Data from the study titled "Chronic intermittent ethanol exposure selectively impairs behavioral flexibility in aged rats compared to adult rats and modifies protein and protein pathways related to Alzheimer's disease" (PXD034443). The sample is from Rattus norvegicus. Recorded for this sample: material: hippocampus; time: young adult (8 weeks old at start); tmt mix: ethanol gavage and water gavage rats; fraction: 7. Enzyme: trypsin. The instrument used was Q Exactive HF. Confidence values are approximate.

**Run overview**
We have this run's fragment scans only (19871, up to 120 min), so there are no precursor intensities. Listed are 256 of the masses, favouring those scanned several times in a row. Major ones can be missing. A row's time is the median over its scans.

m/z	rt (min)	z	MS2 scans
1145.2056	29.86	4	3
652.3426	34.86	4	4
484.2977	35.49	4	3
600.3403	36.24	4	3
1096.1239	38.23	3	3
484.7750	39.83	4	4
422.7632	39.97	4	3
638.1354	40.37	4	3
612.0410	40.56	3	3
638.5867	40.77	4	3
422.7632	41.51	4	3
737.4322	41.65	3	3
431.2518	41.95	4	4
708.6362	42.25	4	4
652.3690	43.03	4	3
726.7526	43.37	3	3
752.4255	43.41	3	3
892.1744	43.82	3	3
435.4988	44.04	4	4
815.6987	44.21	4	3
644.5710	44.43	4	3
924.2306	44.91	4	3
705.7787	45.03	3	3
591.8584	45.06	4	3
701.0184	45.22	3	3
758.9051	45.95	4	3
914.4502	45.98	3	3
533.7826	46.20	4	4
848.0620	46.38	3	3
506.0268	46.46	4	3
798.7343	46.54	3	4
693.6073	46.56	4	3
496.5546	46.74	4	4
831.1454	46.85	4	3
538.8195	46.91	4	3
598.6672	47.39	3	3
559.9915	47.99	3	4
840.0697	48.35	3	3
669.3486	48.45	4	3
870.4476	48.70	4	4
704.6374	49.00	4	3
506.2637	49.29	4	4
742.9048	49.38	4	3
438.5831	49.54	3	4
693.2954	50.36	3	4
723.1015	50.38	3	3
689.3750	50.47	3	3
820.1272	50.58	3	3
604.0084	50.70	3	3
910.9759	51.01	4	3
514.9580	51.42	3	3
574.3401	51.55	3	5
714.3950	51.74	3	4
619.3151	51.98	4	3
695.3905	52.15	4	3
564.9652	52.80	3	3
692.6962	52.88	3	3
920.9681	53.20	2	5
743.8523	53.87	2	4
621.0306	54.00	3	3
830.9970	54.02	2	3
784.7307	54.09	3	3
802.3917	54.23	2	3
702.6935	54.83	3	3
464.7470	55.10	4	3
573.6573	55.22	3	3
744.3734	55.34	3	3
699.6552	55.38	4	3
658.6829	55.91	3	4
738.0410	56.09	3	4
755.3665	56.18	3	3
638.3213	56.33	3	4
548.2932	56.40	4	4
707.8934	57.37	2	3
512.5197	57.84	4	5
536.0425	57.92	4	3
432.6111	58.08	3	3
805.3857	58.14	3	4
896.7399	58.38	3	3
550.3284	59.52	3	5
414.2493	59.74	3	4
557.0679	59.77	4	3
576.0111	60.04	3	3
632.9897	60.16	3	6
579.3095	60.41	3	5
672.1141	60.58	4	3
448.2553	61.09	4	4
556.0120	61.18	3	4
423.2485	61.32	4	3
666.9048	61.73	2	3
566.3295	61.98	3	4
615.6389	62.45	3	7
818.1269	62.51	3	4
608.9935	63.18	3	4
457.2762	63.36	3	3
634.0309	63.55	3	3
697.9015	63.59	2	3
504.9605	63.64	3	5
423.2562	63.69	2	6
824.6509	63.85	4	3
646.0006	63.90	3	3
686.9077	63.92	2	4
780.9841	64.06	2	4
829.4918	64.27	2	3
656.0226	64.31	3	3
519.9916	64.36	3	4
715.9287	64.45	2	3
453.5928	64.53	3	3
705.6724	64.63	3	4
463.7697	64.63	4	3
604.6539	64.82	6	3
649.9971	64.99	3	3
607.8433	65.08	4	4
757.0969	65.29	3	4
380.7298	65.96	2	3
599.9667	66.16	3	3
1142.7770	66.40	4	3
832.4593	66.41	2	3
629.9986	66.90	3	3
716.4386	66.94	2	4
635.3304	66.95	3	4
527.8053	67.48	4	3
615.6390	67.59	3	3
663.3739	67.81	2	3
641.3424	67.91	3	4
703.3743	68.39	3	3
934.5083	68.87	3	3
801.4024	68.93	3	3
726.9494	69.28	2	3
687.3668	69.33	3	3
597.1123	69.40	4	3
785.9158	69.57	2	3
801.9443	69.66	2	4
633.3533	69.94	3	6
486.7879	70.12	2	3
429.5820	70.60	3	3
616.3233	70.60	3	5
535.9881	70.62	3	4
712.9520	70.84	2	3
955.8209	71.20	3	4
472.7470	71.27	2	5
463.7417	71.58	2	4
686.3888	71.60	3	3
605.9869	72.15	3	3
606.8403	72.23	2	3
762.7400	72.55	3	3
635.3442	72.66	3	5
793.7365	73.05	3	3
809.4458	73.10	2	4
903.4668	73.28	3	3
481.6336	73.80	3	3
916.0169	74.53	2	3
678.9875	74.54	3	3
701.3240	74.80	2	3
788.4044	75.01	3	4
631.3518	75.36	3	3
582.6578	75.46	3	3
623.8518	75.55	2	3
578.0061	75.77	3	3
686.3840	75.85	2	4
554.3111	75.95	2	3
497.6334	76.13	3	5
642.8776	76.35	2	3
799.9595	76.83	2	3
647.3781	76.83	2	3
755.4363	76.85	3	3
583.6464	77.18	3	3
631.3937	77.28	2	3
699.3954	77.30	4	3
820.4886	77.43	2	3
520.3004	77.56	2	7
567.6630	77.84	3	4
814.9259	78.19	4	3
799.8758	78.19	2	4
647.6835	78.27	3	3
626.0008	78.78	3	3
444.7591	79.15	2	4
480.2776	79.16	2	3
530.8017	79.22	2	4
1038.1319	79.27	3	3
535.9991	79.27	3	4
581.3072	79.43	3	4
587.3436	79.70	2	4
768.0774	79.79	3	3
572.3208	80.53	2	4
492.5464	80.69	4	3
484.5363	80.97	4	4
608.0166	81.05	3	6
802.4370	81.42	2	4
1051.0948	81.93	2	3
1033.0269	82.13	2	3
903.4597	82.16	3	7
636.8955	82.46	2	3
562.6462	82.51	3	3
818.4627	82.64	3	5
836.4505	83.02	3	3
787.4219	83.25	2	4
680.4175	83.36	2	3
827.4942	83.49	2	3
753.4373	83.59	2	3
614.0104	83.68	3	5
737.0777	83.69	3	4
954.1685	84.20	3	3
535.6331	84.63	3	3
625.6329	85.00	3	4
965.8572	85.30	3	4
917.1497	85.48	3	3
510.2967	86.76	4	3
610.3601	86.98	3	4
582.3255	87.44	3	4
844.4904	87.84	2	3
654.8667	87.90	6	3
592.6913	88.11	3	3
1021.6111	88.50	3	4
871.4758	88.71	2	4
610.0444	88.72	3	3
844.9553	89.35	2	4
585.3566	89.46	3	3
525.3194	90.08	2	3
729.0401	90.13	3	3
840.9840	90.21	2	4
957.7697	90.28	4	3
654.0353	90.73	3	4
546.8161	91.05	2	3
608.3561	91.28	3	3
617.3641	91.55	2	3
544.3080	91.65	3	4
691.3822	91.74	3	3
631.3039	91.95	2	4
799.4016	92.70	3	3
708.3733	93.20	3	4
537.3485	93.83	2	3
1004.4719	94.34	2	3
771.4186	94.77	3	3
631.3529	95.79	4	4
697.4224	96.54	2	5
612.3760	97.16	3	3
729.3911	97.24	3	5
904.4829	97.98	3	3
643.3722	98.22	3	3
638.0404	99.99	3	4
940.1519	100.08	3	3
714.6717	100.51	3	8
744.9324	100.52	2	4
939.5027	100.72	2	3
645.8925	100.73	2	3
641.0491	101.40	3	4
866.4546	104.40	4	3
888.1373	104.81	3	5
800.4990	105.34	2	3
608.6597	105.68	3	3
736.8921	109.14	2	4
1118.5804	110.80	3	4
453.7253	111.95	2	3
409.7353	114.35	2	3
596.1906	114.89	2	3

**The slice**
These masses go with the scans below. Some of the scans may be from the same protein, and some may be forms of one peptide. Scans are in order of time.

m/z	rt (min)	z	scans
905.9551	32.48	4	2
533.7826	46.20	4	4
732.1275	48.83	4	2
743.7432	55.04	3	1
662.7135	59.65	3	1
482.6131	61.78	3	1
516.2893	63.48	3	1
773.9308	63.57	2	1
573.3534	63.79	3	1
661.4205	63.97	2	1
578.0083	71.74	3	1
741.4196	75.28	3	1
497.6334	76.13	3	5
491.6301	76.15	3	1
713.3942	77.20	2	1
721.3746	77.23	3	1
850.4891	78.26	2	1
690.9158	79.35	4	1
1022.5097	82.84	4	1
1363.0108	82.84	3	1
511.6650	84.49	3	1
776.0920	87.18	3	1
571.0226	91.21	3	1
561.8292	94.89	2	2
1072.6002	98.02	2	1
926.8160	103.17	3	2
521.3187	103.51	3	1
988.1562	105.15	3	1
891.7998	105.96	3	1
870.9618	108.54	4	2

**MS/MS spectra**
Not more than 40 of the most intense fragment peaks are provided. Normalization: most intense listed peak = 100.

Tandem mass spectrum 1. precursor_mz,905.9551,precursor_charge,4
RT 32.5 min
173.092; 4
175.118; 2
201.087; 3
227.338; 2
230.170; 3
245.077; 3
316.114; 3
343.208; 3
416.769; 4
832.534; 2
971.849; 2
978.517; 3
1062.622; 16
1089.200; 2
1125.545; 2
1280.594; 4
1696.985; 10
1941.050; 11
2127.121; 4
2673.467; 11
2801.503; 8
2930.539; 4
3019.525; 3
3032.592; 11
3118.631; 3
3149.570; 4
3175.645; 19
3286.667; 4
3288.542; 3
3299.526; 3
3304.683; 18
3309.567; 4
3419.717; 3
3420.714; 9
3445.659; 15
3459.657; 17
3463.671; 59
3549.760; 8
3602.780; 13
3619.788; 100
ID: AEDEGSTEEGGK(tmtpro)ADEDK(tmtpro)SDTEGK(tmtpro)PAR (confidence 90%)
From: Transcription elongation factor A like 5 (Tceal5, M0RDJ7)
Peak labels:
1062.62 → y7
1941.05 → y12
2673.47 → y17
3032.59 → y20
1696.99 → y10
3420.71 → y24
3549.76 → y25
173.09 → a2
2127.12 → y14
416.77 → y5²⁺
343.21 → y3
316.11 → b3
201.09 → b2
175.12 → y1
832.53 → y5

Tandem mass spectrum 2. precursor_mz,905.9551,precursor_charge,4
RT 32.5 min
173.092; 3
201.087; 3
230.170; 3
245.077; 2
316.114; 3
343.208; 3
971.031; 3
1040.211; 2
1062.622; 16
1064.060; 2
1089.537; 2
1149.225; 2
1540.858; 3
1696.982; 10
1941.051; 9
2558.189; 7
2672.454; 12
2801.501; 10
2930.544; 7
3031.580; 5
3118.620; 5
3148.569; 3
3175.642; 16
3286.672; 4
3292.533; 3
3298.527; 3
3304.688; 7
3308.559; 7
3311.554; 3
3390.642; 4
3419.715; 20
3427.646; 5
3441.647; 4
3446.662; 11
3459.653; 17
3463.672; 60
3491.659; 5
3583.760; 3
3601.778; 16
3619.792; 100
Same precursor as scan 1 and at about the same time. Recurring here: scan 1's b2, b3, y3, y7, y10 and y12.
ID: AEDEGSTEEGGK(tmtpro)ADEDK(tmtpro)SDTEGK(tmtpro)PAR (confidence 90%)
From: Transcription elongation factor A like 5 (Tceal5, M0RDJ7)
Peak labels:
1062.62 → y7
3446.66 → b25
1696.98 → y10
1941.05 → y12
201.09 → b2
173.09 → a2
343.21 → y3
316.11 → b3
971.03 → y12²⁺
1064.06 → y14²⁺

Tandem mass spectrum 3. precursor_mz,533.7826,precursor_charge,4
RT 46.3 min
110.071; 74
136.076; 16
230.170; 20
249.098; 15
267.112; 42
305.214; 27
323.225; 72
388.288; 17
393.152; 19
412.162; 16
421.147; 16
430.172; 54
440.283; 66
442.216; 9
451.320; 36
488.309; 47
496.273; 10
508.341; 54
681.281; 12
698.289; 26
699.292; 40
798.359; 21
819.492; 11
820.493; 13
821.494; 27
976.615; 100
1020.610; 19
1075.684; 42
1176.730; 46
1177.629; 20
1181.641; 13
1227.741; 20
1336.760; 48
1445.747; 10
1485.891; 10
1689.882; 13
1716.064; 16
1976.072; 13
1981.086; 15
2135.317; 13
ID: no peptide assigned

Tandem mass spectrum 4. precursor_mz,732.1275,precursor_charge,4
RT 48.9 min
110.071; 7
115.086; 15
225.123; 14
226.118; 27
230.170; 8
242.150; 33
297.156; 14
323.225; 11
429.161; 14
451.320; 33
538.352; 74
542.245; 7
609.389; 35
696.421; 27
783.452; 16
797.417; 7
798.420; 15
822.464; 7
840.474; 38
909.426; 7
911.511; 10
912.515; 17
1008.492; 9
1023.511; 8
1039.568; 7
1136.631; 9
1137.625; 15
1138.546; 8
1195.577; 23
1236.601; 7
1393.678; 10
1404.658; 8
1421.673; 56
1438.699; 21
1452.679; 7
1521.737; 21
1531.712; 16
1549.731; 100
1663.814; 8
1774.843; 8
ID: no reliable match

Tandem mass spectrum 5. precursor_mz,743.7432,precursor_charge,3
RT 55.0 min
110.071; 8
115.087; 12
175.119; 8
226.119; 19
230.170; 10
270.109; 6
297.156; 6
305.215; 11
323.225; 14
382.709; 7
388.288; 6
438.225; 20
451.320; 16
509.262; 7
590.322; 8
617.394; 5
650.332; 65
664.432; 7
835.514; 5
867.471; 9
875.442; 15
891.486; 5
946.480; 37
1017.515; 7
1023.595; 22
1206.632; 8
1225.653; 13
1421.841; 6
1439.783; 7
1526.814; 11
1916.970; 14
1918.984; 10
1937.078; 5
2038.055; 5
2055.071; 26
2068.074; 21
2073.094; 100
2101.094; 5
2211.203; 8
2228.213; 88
ID: (tmtpro)-GNNLSTISDTSPMK(tmtpro)R (confidence 99%)
From: Voltage-dependent P/Q-type calcium channel subunit alpha-1A (Cacna1a, P54282)
Peak labels:
1023.60 → y6
1225.65 → y8
1526.81 → y11
305.22 → intact tag
590.32 → b3
175.12 → y1
1206.63 → b9
1439.78 → y10
891.49 → b6
835.51 → y4

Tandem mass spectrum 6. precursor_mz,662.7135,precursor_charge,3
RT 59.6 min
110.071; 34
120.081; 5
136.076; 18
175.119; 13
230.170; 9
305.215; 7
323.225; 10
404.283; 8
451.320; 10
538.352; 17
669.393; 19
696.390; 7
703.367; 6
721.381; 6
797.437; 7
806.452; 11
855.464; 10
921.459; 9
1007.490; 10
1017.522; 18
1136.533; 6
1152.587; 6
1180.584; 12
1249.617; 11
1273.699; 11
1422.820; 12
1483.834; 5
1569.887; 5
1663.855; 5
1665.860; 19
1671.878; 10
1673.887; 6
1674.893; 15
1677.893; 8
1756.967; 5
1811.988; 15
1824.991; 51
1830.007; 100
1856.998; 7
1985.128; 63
ID: (tmtpro)-K(tmtpro)LENTNNFLER (confidence 99%)
From: M-phase phosphoprotein 8 (Mphosph8, G3V8T1)
Peak labels:
175.12 → y1
1422.82 → b7
1249.62 → y10
1007.49 → y8
305.22 → intact tag
1136.53 → y9
120.08 → F immonium
1569.89 → b8

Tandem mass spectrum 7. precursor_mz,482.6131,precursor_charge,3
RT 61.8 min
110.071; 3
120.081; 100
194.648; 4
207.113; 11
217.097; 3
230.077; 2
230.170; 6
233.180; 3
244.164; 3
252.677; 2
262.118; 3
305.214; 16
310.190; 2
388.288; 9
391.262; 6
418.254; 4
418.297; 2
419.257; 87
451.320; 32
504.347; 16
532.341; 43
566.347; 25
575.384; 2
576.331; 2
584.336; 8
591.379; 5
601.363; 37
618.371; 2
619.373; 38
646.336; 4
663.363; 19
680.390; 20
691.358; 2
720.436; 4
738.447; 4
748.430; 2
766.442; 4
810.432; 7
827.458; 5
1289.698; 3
ID: (tmtpro)-NISFNDK(tmtpro) (confidence 99%)
From: Radixin (Rdx, Q5PQK5) (or a close relative)
Peak labels:
120.08 → F immonium
419.26 → b1
532.34 → b2
619.37 → b3
601.36 → b3-H2O
451.32 → y1
566.35 → y2
680.39 → y3
663.36 → y3-NH3
504.35 → a2
305.21 → intact tag
810.43 → y4-NH3
391.26 → a1
591.38 → a3
827.46 → y4
738.45 → a4
766.44 → b4
262.12 → internal-FN
748.43 → b4-H2O
230.08 → internal-ND

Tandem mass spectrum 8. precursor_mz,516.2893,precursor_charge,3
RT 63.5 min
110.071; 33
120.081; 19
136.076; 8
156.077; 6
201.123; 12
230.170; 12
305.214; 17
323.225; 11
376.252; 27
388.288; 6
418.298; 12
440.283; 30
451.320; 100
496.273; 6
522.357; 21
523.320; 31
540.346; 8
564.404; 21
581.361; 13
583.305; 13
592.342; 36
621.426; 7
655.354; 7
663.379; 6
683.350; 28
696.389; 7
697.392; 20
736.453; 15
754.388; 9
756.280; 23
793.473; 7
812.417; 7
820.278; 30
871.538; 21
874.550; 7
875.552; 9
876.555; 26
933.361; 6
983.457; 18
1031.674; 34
ID: (tmtpro)-AFC(cam)AGGDIK(tmtpro) (confidence 99%)
From: 3-hydroxyisobutyryl-CoA hydrolase, mitochondrial (Hibch, Q5XIE6)
Peak labels:
451.32 → y1
523.32 → b2
683.35 → b3
376.25 → b1
564.40 → y2
120.08 → F immonium
983.46 → b7
305.21 → intact tag
736.45 → y4
754.39 → b4
793.47 → y5
655.35 → a3

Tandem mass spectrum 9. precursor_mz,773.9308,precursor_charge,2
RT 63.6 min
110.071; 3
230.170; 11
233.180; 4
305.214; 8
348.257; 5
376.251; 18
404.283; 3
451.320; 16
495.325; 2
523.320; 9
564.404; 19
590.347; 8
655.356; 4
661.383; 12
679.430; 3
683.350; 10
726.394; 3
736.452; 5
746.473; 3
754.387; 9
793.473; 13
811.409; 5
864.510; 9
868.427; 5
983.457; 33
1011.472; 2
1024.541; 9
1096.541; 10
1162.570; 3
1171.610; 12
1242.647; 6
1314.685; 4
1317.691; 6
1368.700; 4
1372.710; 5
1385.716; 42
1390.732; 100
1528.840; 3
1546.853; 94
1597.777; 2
Same neutral mass as scan 8, in a different charge state and at about the same time. Shared peaks include that scan's b2, b3, b4, b7, y1, y2, y4 and y5.
ID: (tmtpro)-AFC(cam)AGGDIK(tmtpro) (confidence 99%)
From: 3-hydroxyisobutyryl-CoA hydrolase, mitochondrial (Hibch, Q5XIE6)
Peak labels:
1546.85 → precursor
983.46 → b7
564.40 → y2
376.25 → b1
451.32 → y1
793.47 → y5
1171.61 → y8
683.35 → b3
1096.54 → b8
754.39 → b4
523.32 → b2
1024.54 → y7
864.51 → y6
305.21 → intact tag
736.45 → y4
868.43 → b6
348.26 → a1
811.41 → b5
655.36 → a3
679.43 → y3
726.39 → a4
495.33 → a2

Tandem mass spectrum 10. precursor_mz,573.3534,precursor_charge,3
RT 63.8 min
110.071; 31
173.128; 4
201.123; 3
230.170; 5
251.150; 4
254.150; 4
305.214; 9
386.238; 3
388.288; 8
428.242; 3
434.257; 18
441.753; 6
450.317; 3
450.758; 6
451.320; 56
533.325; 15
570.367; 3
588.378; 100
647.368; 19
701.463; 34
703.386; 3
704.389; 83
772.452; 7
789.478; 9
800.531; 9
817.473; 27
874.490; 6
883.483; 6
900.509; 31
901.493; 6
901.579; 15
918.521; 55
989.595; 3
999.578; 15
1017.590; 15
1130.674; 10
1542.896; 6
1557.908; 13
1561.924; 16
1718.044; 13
ID: (tmtpro)-EVNGITVLHK(tmtpro) (confidence 99%)
From: MAGUK p55 subfamily member 3 (Mpp3, O88954)
Peak labels:
588.38 → y2
704.39 → b4
451.32 → y1
918.52 → b6
701.46 → y3
900.51 → b6-H2O
110.07 → H immonium
817.47 → b5
647.37 → b3
434.26 → b1
533.33 → b2
901.58 → y5
1017.59 → b7
999.58 → b7-H2O
1718.04 → precursor
1130.67 → b8
789.48 → a5
800.53 → y4
305.21 → intact tag
901.49 → b6-NH3
173.13 → internal-TV-CO
251.15 → internal-LH
989.60 → a7
201.12 → internal-TV
570.37 → y2-H2O

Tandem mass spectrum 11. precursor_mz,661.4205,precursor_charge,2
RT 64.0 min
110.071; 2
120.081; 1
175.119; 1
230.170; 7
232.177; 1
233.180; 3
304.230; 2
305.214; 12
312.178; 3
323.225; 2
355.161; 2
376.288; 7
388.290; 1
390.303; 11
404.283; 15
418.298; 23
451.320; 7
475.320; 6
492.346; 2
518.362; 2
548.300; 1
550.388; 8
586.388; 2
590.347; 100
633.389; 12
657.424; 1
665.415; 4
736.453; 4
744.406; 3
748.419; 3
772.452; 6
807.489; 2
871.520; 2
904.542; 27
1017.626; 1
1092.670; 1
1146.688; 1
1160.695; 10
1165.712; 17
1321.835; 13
ID: (tmtpro)-LPAADVK(tmtpro) (confidence 99%)
From: Vacuolar protein sorting-associated protein 33A (Vps33a, Q63615)
Peak labels:
904.54 → y6
418.30 → b1
1321.84 → precursor
305.21 → intact tag
390.30 → a1
550.39 → y2
451.32 → y1
772.45 → b5
736.45 → y4
665.42 → y3
355.16 → internal-PAAD
586.39 → b3
807.49 → y5
871.52 → b6
657.42 → b4

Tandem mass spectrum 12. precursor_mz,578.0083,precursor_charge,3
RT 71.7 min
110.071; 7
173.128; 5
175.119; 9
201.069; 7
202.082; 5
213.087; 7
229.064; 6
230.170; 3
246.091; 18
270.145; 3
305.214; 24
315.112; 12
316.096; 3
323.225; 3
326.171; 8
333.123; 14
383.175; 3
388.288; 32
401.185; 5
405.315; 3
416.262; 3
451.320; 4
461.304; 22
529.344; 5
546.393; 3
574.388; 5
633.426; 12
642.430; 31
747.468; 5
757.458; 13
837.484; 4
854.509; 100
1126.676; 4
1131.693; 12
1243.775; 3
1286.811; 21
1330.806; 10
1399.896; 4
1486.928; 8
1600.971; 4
ID: MNSIK(tmtpro)PDLIQLR (confidence 99%)
From: Phosphatidylinositol 3-kinase regulatory subunit alpha (Pik3r1, Q63787) (or a close relative)
Peak labels:
854.51 → y7
642.43 → y5
305.21 → intact tag
1286.81 → y8
246.09 → b2
333.12 → b3
757.46 → y6
315.11 → b3-H2O
633.43 → internal-SIK(tmtpro)
175.12 → y1
326.17 → internal-PDL
1486.93 → y10
213.09 → internal-PD
229.06 → b2-NH3
202.08 → internal-NS
529.34 → y4
747.47 → internal-NSIK(tmtpro)
1399.90 → y9
837.48 → y7-NH3
1600.97 → y11
416.26 → y3
546.39 → internal-IK(tmtpro)
316.10 → b3-NH3

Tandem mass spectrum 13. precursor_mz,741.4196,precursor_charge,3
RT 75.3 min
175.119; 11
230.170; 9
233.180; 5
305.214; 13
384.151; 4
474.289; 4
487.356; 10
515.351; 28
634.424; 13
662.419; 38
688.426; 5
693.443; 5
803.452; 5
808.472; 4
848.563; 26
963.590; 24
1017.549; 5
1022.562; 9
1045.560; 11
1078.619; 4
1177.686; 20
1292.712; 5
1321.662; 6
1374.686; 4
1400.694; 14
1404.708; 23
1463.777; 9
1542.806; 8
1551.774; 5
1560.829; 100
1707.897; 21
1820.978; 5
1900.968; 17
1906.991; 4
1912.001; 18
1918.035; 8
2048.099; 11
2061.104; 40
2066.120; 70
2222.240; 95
ID: (tmtpro)-PLFPGNDVDDQLK(tmtpro)R (confidence 99%)
From: Cyclin-dependent kinase 5 (Cdk5, Q03114)
Peak labels:
1560.83 → y11
2222.24 → precursor
662.42 → b3
515.35 → b2
848.56 → y4
963.59 → y5
1707.90 → y12
1177.69 → y7
634.42 → a3
305.21 → intact tag
175.12 → y1
1045.56 → b7
487.36 → a2
1463.78 → y10
1542.81 → y11-H2O
1820.98 → y13
1292.71 → y8
1374.69 → b10
1078.62 → y6
384.15 → internal-PGND

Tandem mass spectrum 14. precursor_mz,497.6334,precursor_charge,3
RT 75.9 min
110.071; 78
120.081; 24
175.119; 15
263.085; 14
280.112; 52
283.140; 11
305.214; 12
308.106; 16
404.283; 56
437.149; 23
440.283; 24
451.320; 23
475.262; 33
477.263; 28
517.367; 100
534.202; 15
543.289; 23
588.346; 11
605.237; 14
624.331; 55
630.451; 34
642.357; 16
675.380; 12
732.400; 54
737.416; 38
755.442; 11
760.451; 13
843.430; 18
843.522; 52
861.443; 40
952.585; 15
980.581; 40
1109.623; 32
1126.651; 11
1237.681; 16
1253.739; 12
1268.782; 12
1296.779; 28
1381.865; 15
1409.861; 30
ID: (tmtpro)-VLIEGSINSVR (confidence 99%)
From: Actin related protein 2/3 complex, subunit 4 (Arpc4, A0ABZ3NNN1)
Peak labels:
517.37 → b2
404.28 → b1
732.40 → y7
861.44 → y8
630.45 → b3
475.26 → y4
843.43 → y8-H2O
175.12 → y1
305.21 → intact tag
675.38 → y6
588.35 → y5

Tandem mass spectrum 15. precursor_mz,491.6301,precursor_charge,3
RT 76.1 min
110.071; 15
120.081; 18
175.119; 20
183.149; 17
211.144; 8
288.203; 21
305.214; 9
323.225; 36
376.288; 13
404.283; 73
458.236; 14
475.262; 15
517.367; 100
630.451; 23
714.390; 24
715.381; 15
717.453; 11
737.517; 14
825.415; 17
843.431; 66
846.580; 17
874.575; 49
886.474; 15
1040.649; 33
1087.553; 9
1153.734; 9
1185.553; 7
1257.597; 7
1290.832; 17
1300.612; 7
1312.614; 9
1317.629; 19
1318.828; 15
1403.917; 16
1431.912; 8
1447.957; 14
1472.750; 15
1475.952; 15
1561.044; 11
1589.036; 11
Against scan 14, the neutral mass is about 18.01 Da lighter. The peaks in common include scan 14's b1, b2, b3, y1 and y4. Shifted by that mass: scan 14's y7 to 714.39, y8 to 843.43.
ID: (tmtpro)-VLIEGS(-h2o)INSVR (confidence 80%); alternatively (tmtpro)-VLIE(-h2o)GSINSVR (confidence 5%)
From: Actin related protein 2/3 complex, subunit 4 (Arpc4, A0ABZ3NNN1)
Peak labels (best match):
517.37 → b2
404.28 → b1
843.43 → y8
714.39 → y7
630.45 → b3
175.12 → y1
825.42 → y8-H2O
475.26 → y4
458.24 → y4-NH3
376.29 → a1
305.21 → intact tag

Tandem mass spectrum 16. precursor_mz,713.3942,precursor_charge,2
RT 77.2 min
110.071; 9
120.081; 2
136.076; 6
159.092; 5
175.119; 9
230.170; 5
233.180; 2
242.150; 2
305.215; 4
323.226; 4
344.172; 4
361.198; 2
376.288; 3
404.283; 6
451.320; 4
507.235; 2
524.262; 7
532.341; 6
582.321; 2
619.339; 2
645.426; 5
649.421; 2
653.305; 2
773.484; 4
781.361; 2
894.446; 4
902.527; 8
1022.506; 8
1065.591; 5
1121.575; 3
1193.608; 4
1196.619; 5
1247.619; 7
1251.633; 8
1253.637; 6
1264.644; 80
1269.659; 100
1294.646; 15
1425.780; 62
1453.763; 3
ID: (tmtpro)-VQLQEYWR (confidence 99%)
From: CDP-diacylglycerol--glycerol-3-phosphate 3-phosphatidyltransferase (Pgs1, A6HL41)
Peak labels:
1425.78 → precursor
175.12 → y1
1022.51 → y7
902.53 → b5
524.26 → y3
404.28 → b1
532.34 → b2
136.08 → Y immonium
159.09 → W immonium
645.43 → b3
1065.59 → b6
773.48 → b4
305.22 → intact tag
344.17 → y2-NH3
894.45 → y6
376.29 → a1
781.36 → y5
361.20 → y2
507.24 → y3-NH3
653.31 → y4

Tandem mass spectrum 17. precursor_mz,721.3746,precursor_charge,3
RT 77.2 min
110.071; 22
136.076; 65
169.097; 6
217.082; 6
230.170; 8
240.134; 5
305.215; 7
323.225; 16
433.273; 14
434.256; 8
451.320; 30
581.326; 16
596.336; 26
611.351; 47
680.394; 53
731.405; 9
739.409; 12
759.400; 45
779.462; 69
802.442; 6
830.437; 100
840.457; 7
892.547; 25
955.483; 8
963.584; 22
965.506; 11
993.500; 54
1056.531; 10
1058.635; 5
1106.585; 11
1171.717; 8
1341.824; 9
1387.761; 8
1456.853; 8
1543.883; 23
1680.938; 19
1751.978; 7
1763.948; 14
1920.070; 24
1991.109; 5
ID: (tmtpro)-QYYAYLTDTQC(cam)K(tmtpro) (confidence 99%)
From: Phosphatidylserine synthase 1 (Ptdss1, Q5PQL5)
Peak labels:
830.44 → b4
136.08 → Y immonium
993.50 → b5
611.35 → y2
759.40 → b3
451.32 → y1
596.34 → b2
433.27 → b1
739.41 → y3
1106.59 → b6
965.51 → a5
1056.53 → y6
731.41 → a3
955.48 → y5
840.46 → y4
305.22 → intact tag
217.08 → internal-TD
802.44 → a4

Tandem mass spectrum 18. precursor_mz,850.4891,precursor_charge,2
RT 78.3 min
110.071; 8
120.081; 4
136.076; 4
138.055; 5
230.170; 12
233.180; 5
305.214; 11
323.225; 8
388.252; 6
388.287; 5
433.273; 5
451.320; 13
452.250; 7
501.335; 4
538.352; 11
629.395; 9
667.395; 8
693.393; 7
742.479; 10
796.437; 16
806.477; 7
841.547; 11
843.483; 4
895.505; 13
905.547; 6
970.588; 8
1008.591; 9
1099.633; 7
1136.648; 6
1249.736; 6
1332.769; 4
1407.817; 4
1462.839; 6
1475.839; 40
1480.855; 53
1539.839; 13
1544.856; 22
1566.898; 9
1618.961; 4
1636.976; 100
ID: (tmtpro)-QPEAIVFC(cam)K(tmtpro) (confidence 90%)
From: E3 ubiquitin-protein ligase listerin (Ltn1, F1M9Q3)
Peak labels:
451.32 → y1
305.21 → intact tag
970.59 → y5
433.27 → b1
843.48 → b5
120.08 → F immonium

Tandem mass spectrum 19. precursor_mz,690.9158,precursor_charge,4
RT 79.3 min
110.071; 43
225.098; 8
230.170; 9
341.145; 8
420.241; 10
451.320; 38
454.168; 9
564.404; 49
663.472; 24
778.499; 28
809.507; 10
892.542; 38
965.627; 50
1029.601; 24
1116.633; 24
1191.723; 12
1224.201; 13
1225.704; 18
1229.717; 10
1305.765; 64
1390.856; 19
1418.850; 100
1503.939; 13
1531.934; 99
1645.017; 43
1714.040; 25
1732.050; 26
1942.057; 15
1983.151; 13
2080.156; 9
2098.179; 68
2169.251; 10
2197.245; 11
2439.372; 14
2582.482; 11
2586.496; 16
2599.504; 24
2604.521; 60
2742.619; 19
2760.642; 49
ID: (tmtpro)-DIK(tmtpro)PENLLISHNDVLK(tmtpro) (confidence 99%)
From: Cyclin-dependent kinase-like 5 (Cdkl5, A0ABK0LP10)
Peak labels:
1418.85 → b7
1531.93 → b8
2098.18 → b13
1305.77 → b6
965.63 → b3
564.40 → y2
2760.64 → precursor
1645.02 → b9
110.07 → H immonium
451.32 → y1
892.54 → y5
778.50 → y4
1732.05 → b10
1714.04 → b10-H2O
1116.63 → y7
1029.60 → y6
663.47 → y3
1390.86 → a7
1983.15 → b12
1503.94 → a8
1191.72 → b5
2197.25 → b14
420.24 → b1
1229.72 → y8
2169.25 → a14
2080.16 → b13-H2O
454.17 → internal-SHND
225.10 → internal-SH
341.15 → internal-PEN

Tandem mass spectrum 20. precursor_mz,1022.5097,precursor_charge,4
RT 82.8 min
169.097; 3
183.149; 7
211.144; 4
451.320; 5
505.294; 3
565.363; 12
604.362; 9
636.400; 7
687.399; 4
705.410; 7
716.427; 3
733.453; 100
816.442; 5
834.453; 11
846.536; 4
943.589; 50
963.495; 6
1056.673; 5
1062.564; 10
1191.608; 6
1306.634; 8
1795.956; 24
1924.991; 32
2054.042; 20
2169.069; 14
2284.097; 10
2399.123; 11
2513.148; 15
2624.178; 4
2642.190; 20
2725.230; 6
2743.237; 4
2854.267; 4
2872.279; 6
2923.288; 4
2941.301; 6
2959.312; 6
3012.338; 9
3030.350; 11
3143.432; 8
ID: (tmtpro)-AEVTEEVEDGK(tmtpro)EEDDDDETESALPIPANK(tmtpro) (confidence 99%)
From: STE20-like serine/threonine-protein kinase (Slk, O08815)
Peak labels:
733.45 → y4
943.59 → y6
1924.99 → b12
1795.96 → b11
2054.04 → b13
2169.07 → b14
565.36 → y2
2399.12 → b16
834.45 → b5
1062.56 → b7
2284.10 → b15
604.36 → b3
1306.63 → b9
183.15 → internal-LP-CO
705.41 → b4
636.40 → y3
963.50 → b6
1191.61 → b8
816.44 → b5-H2O
1056.67 → y7
451.32 → y1
846.54 → y5
211.14 → internal-LP
687.40 → b4-H2O
505.29 → b2
169.10 → internal-PA
716.43 → y4-NH3

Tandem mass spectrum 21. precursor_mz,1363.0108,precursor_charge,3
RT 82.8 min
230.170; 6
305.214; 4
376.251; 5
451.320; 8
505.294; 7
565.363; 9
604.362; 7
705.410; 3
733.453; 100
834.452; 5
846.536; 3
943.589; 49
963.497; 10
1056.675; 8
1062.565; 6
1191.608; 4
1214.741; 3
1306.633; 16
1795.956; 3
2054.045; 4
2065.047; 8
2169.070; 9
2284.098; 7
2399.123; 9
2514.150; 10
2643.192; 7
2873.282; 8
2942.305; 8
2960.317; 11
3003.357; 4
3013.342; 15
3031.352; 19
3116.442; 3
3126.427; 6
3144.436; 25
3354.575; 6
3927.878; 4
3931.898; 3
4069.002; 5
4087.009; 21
The same neutral mass as scan 20, at another charge and at about the same time. The peaks in common include that scan's b15, b16, y1, y2, y4, y5, y6 and y7.
ID: (tmtpro)-AEVTEEVEDGK(tmtpro)EEDDDDETESALPIPANK(tmtpro) (confidence 99%)
From: STE20-like serine/threonine-protein kinase (Slk, O08815)
Peak labels:
733.45 → y4
943.59 → y6
3144.44 → b23
4087.01 → precursor
3031.35 → b22
1306.63 → b9
3013.34 → b22-H2O
2960.32 → b21
963.50 → b6
2514.15 → b17
2169.07 → b14
565.36 → y2
2399.12 → b16
1056.68 → y7
2873.28 → b20
451.32 → y1
2942.31 → b21-H2O
604.36 → b3
2643.19 → b18
505.29 → b2
2284.10 → b15
3126.43 → b23-H2O
1062.57 → b7
3354.58 → b25
376.25 → b1
834.45 → b5
1191.61 → b8
305.21 → intact tag
3003.36 → a22
2054.05 → b13
846.54 → y5
705.41 → b4
3116.44 → a23
1795.96 → b11
1214.74 → y9

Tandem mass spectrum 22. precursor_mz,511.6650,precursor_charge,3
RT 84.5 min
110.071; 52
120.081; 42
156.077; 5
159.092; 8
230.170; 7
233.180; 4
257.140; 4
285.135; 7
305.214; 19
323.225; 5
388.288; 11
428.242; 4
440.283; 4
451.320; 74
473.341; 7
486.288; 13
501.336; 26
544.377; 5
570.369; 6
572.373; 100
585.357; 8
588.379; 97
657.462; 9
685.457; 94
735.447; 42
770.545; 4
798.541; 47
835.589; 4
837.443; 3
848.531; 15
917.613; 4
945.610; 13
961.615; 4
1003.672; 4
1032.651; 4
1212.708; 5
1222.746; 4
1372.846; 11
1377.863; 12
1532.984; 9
ID: (tmtpro)-PVALLFHK(tmtpro) (confidence 99%)
From: Phosphatidylinositol 3,4,5-trisphosphate 3-phosphatase and dual-specificity protein phosphatase PTEN (Pten, O54857)
Peak labels:
572.37 → b3
588.38 → y2
685.46 → b4
451.32 → y1
110.07 → H immonium
798.54 → b5
120.08 → F immonium
735.45 → y3
501.34 → b2
305.21 → intact tag
848.53 → y4
945.61 → b6
657.46 → a4
1532.98 → precursor
285.14 → internal-FH
473.34 → a2
570.37 → y2-H2O
544.38 → a3
961.62 → y5
770.55 → a5
917.61 → a6
257.14 → internal-FH-CO
1032.65 → y6

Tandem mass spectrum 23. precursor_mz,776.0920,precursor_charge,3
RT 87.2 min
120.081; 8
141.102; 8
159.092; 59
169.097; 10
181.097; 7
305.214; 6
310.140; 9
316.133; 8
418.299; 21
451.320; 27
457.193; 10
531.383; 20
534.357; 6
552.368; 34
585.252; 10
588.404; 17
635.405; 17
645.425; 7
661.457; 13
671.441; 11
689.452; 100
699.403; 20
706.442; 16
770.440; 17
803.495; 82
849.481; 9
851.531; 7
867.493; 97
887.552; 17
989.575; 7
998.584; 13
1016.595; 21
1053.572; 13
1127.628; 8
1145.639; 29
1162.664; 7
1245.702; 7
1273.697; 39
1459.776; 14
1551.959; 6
ID: (tmtpro)-LLGTPTEEQWPAM(ox)TK(tmtpro) (confidence 99%)
From: Cyclin-dependent kinase 5 (Cdk5, Q03114)
Peak labels:
689.45 → b4
867.49 → y5
803.50 → y5-CH4SO
159.09 → W immonium
1273.70 → b9
552.37 → y2
1145.64 → b8
451.32 → y1
418.30 → b1
1016.60 → b7
699.40 → y3
531.38 → b2
635.41 → y3-CH4SO
887.55 → b6
588.40 → b3
770.44 → y4
706.44 → y4-CH4SO
1459.78 → b10
1053.57 → y6
661.46 → a4
998.58 → b7-H2O
671.44 → b4-H2O
585.25 → internal-PTEEQ
169.10 → internal-PA
457.19 → internal-PTEE
849.48 → y5-H2O
1127.63 → b8-H2O
141.10 → internal-PA-CO
316.13 → internal-PAM(ox)
1245.70 → a9
989.58 → y6-CH4SO
305.21 → intact tag
534.36 → y2-H2O

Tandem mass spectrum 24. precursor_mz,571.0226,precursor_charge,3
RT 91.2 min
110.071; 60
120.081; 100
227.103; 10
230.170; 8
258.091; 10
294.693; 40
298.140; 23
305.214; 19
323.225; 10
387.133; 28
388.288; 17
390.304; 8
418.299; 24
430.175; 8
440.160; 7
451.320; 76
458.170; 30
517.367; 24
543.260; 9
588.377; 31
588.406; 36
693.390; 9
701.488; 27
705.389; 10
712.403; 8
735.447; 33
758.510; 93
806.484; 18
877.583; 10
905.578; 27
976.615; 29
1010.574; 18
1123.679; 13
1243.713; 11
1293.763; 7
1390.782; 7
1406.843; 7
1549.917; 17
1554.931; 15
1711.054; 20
ID: (tmtpro)-IVALGFAFHK(tmtpro) (confidence 99%)
From: Voltage-dependent P/Q-type calcium channel subunit alpha-1A (Cacna1a, P54282)
Peak labels:
120.08 → F immonium
758.51 → b5
451.32 → y1
110.07 → H immonium
294.69 → y2²⁺
588.41 → b3
735.45 → y3
588.38 → y2
976.62 → b7
701.49 → b4
905.58 → b6
418.30 → b1
517.37 → b2
1711.05 → precursor
305.21 → intact tag
806.48 → y4
1010.57 → y6
1123.68 → b8
877.58 → a6
390.30 → a1
1293.76 → y9

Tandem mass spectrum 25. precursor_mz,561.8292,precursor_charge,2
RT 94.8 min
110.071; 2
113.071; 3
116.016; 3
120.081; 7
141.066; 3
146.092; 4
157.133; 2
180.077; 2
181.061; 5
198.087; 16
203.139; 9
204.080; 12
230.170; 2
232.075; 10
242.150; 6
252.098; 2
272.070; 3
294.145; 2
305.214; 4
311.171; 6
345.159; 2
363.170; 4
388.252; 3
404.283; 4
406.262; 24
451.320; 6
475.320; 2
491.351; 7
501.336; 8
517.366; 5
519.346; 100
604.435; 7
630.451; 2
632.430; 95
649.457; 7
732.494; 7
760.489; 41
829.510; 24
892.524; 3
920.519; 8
ID: (tmtpro)-TILQC(cam)AL (confidence 95%)
From: Annexin (Anxa7, F7F6D1)
Peak labels:
519.35 → b2
632.43 → b3
760.49 → b4
406.26 → b1
204.08 → internal-C(cam)A-CO
232.08 → internal-C(cam)A
203.14 → y2
920.52 → b5
501.34 → b2-H2O
604.44 → a3
491.35 → a2
732.49 → a4
242.15 → internal-LQ
363.17 → y3
305.21 → intact tag
892.52 → a5
345.16 → y3-H2O

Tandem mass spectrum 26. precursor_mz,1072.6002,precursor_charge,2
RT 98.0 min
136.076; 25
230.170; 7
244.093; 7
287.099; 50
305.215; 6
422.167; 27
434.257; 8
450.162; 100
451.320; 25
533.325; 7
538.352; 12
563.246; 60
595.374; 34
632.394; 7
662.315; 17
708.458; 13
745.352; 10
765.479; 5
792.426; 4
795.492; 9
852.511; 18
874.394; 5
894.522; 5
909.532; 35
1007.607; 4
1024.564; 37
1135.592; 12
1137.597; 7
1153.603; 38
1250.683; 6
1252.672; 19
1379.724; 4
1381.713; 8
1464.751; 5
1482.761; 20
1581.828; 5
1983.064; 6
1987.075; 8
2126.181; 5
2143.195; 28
ID: (tmtpro)-EVVC(cam)MTLLENSIK(tmtpro) (confidence 85%)
From: Endonuclease/exonuclease/phosphatase family domain-containing protein 1 (Eepd1, Q5XI74)
Peak labels:
451.32 → y1
434.26 → b1
632.39 → b3
533.33 → b2
1137.60 → b7
305.22 → intact tag
1250.68 → b8
894.52 → y5
765.48 → y4
792.43 → b4
1379.72 → b9
1007.61 → y6

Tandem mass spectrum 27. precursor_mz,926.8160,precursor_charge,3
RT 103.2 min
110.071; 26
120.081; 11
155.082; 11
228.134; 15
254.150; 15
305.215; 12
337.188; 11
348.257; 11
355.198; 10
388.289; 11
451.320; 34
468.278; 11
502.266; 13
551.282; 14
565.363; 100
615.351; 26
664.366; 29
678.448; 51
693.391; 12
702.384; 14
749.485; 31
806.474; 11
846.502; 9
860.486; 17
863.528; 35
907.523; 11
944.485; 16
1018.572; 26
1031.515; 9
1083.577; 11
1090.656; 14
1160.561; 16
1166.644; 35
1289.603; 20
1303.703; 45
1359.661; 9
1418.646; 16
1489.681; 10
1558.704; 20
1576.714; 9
ID: (tmtpro)-MDLPVADDNTVHFNSTLMALIR at M+1 (confidence 60%)
From: Voltage-dependent P/Q-type calcium channel subunit alpha-1A (Cacna1a, P54282), if the peptide is right
Peak labels:
664.37 → b3
110.07 → H immonium
1018.57 → y9
860.49 → b5
551.28 → b2
305.22 → intact tag
120.08 → F immonium

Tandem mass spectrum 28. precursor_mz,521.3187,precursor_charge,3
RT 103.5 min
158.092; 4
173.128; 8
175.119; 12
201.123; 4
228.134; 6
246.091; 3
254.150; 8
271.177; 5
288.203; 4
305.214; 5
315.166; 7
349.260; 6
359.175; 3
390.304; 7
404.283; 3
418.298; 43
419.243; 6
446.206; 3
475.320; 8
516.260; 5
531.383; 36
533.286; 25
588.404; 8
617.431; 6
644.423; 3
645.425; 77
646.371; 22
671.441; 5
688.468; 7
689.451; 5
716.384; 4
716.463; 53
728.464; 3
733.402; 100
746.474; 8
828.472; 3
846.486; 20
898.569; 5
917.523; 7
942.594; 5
ID: (tmtpro)-LLNALSLNMIR (confidence 99%)
From: 3-hydroxyisobutyryl-CoA hydrolase, mitochondrial (Hibch, Q5XIE6)
Peak labels:
733.40 → y6
645.43 → b3
716.46 → b4
418.30 → b1
531.38 → b2
533.29 → y4
646.37 → y5
846.49 → y7
175.12 → y1
173.13 → internal-LS-CO
688.47 → a4
315.17 → internal-SLN
390.30 → a1
917.52 → y8
419.24 → y3
617.43 → a3
228.13 → internal-LN
516.26 → y4-NH3
305.21 → intact tag
271.18 → y2-NH3
898.57 → b6-H2O
158.09 → y1-NH3
201.12 → internal-LS
288.20 → y2
828.47 → y7-H2O
359.18 → internal-LNM
446.21 → internal-SLNM
246.09 → internal-NM

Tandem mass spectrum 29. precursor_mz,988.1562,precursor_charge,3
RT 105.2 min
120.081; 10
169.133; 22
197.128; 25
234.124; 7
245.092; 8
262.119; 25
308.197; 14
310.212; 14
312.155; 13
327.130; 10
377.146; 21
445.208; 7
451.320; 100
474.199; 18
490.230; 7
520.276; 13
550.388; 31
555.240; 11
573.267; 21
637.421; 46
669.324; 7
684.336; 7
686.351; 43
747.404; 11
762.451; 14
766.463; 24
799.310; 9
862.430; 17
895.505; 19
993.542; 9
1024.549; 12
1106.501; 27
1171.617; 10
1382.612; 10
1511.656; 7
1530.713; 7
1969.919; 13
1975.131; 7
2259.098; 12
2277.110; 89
ID: NFDPVLPPLPDNIDEDFEEESVK(tmtpro) (confidence 99%)
From: MAGUK p55 subfamily member 3 (Mpp3, O88954)
Peak labels:
451.32 → y1
2277.11 → y17
637.42 → y3
686.35 → b6
550.39 → y2
197.13 → internal-PV
262.12 → b2
766.46 → y4
169.13 → internal-PV-CO
573.27 → b5
377.15 → b3
895.51 → y5
474.20 → b4
310.21 → y3-H2O²⁺
308.20 → internal-LPP
312.16 → internal-DPV
520.28 → internal-PPLPD
1969.92 → y14
1024.55 → y6
2259.10 → y17-H2O
555.24 → internal-PDNID
1171.62 → y7
120.08 → F immonium
327.13 → internal-PDN
993.54 → b9
245.09 → b2-NH3
669.32 → b6-NH3
234.12 → a2
1530.71 → y10

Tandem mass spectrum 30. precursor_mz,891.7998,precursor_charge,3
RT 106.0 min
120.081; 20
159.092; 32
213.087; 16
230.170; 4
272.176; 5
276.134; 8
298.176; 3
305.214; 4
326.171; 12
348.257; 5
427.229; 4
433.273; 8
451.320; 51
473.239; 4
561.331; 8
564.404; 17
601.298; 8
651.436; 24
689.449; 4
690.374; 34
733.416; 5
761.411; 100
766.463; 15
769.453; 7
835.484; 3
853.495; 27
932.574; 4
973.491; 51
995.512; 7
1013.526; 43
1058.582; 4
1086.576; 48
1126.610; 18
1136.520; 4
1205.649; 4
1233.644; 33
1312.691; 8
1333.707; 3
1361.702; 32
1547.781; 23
ID: (tmtpro)-QQEAPDLFQWLC(cam)SDSLK(tmtpro) (confidence 99%)
From: Protein disulfide isomerase Creld1 (Creld1, Q4V7F2)
Peak labels:
761.41 → b4
973.49 → b6
451.32 → y1
1086.58 → b7
1013.53 → y6
690.37 → b3
1233.64 → b8
159.09 → W immonium
1361.70 → b9
853.50 → y5
651.44 → y3
1547.78 → b10
120.08 → F immonium
1126.61 → y7
564.40 → y2
213.09 → internal-PD
766.46 → y4
326.17 → internal-PDL
1312.69 → y8
601.30 → internal-PDLFQ
276.13 → internal-FQ
433.27 → b1
561.33 → b2
995.51 → y6-H2O
733.42 → a4
1058.58 → a7
305.21 → intact tag
1205.65 → a8
473.24 → internal-PDLF
1333.71 → a9
835.48 → y5-H2O

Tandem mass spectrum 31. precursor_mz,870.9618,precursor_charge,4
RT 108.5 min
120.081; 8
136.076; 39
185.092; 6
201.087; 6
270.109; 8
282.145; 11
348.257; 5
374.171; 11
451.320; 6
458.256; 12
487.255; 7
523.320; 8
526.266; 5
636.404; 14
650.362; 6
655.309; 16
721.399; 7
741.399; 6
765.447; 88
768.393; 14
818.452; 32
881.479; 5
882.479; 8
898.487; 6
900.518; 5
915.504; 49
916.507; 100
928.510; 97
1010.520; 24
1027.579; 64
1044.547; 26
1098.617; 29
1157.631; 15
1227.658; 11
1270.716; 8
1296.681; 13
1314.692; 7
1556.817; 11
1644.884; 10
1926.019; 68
ID: (tmtpro)-AFLEYVAESLEPPSPFELLEPPATGGFLR (confidence 99%)
From: Microtubule-associated protein 1S (Map1s, P0C5W1)
Peak labels:
928.51 → b5
765.45 → b4
1027.58 → b6
915.50 → y9
136.08 → Y immonium
818.45 → y8
1098.62 → b7
1044.55 → y10
655.31 → internal-PPSPFE
1157.63 → y11
636.40 → b3
1296.68 → b9-H2O
458.26 → y9²⁺
1556.82 → b11
374.17 → internal-PFE
282.15 → internal-PPS
1227.66 → b8
1270.72 → y12
523.32 → b2
120.08 → F immonium
721.40 → y7
1314.69 → b9
487.26 → internal-PFEL
185.09 → internal-PS
650.36 → y6
201.09 → internal-AE
348.26 → a1
526.27 → internal-PPSPF
900.52 → a5

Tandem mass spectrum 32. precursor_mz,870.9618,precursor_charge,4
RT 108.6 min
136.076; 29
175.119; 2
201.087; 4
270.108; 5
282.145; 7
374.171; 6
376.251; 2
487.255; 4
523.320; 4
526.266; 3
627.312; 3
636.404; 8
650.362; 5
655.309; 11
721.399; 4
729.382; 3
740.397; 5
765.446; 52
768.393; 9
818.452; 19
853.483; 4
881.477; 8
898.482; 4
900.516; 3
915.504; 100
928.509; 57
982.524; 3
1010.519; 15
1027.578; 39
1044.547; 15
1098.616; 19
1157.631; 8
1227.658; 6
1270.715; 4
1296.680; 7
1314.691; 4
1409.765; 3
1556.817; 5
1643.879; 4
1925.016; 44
Same precursor as scan 31 and at about the same time. Shared peaks include that scan's b11, y6, y7, y8, y9, y10, y11 and y12.
ID: (tmtpro)-AFLEYVAESLEPPSPFELLEPPATGGFLR (confidence 99%)
From: Microtubule-associated protein 1S (Map1s, P0C5W1)
Peak labels:
915.50 → y9
928.51 → b5
765.45 → b4
1925.02 → y18
1027.58 → b6
136.08 → Y immonium
818.45 → y8
1098.62 → b7
1044.55 → y10
655.31 → internal-PPSPFE
636.40 → b3
1157.63 → y11
1296.68 → b9-H2O
282.15 → internal-PPS
374.17 → internal-PFE
1227.66 → b8
1556.82 → b11
650.36 → y6
523.32 → b2
898.48 → y9-NH3
721.40 → y7
1643.88 → y15
487.26 → internal-PFEL
1270.72 → y12
1314.69 → b9
201.09 → internal-AE
526.27 → internal-PPSPF
729.38 → internal-PFELLE
900.52 → a5
1409.77 → b10-H2O
175.12 → y1
376.25 → b1

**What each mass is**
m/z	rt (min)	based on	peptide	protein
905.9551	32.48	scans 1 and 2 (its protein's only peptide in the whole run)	AEDEGSTEEGGK(tmtpro)ADEDK(tmtpro)SDTEGK(tmtpro)PAR	Tceal5 (rests on one peptide)
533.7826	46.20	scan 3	unknown	-
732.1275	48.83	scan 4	unknown	-
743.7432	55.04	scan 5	(tmtpro)-GNNLSTISDTSPMK(tmtpro)R	Cacna1a
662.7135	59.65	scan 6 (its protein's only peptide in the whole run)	(tmtpro)-K(tmtpro)LENTNNFLER	Mphosph8 (rests on one peptide)
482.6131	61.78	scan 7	(tmtpro)-NISFNDK(tmtpro)	Rdx (or a close relative)
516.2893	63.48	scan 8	(tmtpro)-AFC(cam)AGGDIK(tmtpro)	Hibch
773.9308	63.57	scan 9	(tmtpro)-AFC(cam)AGGDIK(tmtpro)	Hibch
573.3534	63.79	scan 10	(tmtpro)-EVNGITVLHK(tmtpro)	Mpp3
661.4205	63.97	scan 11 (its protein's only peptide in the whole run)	(tmtpro)-LPAADVK(tmtpro)	Vps33a (rests on one peptide)
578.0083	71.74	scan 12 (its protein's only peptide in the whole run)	MNSIK(tmtpro)PDLIQLR	Pik3r1 (or a close relative) (rests on one peptide)
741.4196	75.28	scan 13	(tmtpro)-PLFPGNDVDDQLK(tmtpro)R	Cdk5
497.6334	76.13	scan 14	(tmtpro)-VLIEGSINSVR	Arpc4
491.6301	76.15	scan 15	(tmtpro)-VLIEGS(-h2o)INSVR (site uncertain)	Arpc4
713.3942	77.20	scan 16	(tmtpro)-VQLQEYWR	Pgs1
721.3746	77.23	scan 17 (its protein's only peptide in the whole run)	(tmtpro)-QYYAYLTDTQC(cam)K(tmtpro)	Ptdss1 (rests on one peptide)
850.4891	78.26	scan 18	(tmtpro)-QPEAIVFC(cam)K(tmtpro)	Ltn1
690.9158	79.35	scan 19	(tmtpro)-DIK(tmtpro)PENLLISHNDVLK(tmtpro)	Cdkl5
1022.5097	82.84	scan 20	(tmtpro)-AEVTEEVEDGK(tmtpro)EEDDDDETESALPIPANK(tmtpro)	Slk
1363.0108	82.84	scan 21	(tmtpro)-AEVTEEVEDGK(tmtpro)EEDDDDETESALPIPANK(tmtpro)	Slk
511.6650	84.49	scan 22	(tmtpro)-PVALLFHK(tmtpro)	Pten
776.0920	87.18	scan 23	(tmtpro)-LLGTPTEEQWPAM(ox)TK(tmtpro)	Cdk5
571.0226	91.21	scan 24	(tmtpro)-IVALGFAFHK(tmtpro)	Cacna1a
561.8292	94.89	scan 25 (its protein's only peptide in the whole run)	(tmtpro)-TILQC(cam)AL	Anxa7 (rests on one peptide)
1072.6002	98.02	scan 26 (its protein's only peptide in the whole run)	(tmtpro)-EVVC(cam)MTLLENSIK(tmtpro)	Eepd1 (rests on one peptide)
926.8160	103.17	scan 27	(tmtpro)-MDLPVADDNTVHFNSTLMALIR at M+1 (uncertain)	Cacna1a, if the peptide is right
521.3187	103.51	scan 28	(tmtpro)-LLNALSLNMIR	Hibch
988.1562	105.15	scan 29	NFDPVLPPLPDNIDEDFEEESVK(tmtpro)	Mpp3
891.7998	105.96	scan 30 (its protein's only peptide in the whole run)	(tmtpro)-QQEAPDLFQWLC(cam)SDSLK(tmtpro)	Creld1 (rests on one peptide)
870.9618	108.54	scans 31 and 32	(tmtpro)-AFLEYVAESLEPPSPFELLEPPATGGFLR	Map1s

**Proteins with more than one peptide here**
- Scans 5 and 24: 2 peptides of Voltage-dependent P/Q-type calcium channel subunit alpha-1A (Cacna1a, P54282). These scans cover residues 154-163 and 2061-2075 of its 2212 residues. Scan 27 may belong here too.
- Scans 8, 9 and 28: 2 peptides of 3-hydroxyisobutyryl-CoA hydrolase, mitochondrial (Hibch, Q5XIE6). These scans cover residues 55-65 and 92-100 of its 385 residues.
- Scans 10 and 29: 2 peptides of MAGUK p55 subfamily member 3 (Mpp3, O88954). These scans cover residues 114-136 and 185-194 of its 585 residues.
- Scans 13 and 23: 2 peptides of Cyclin-dependent kinase 5 (Cdk5, Q03114). These scans cover residues 201-214 and 218-232 of its 292 residues.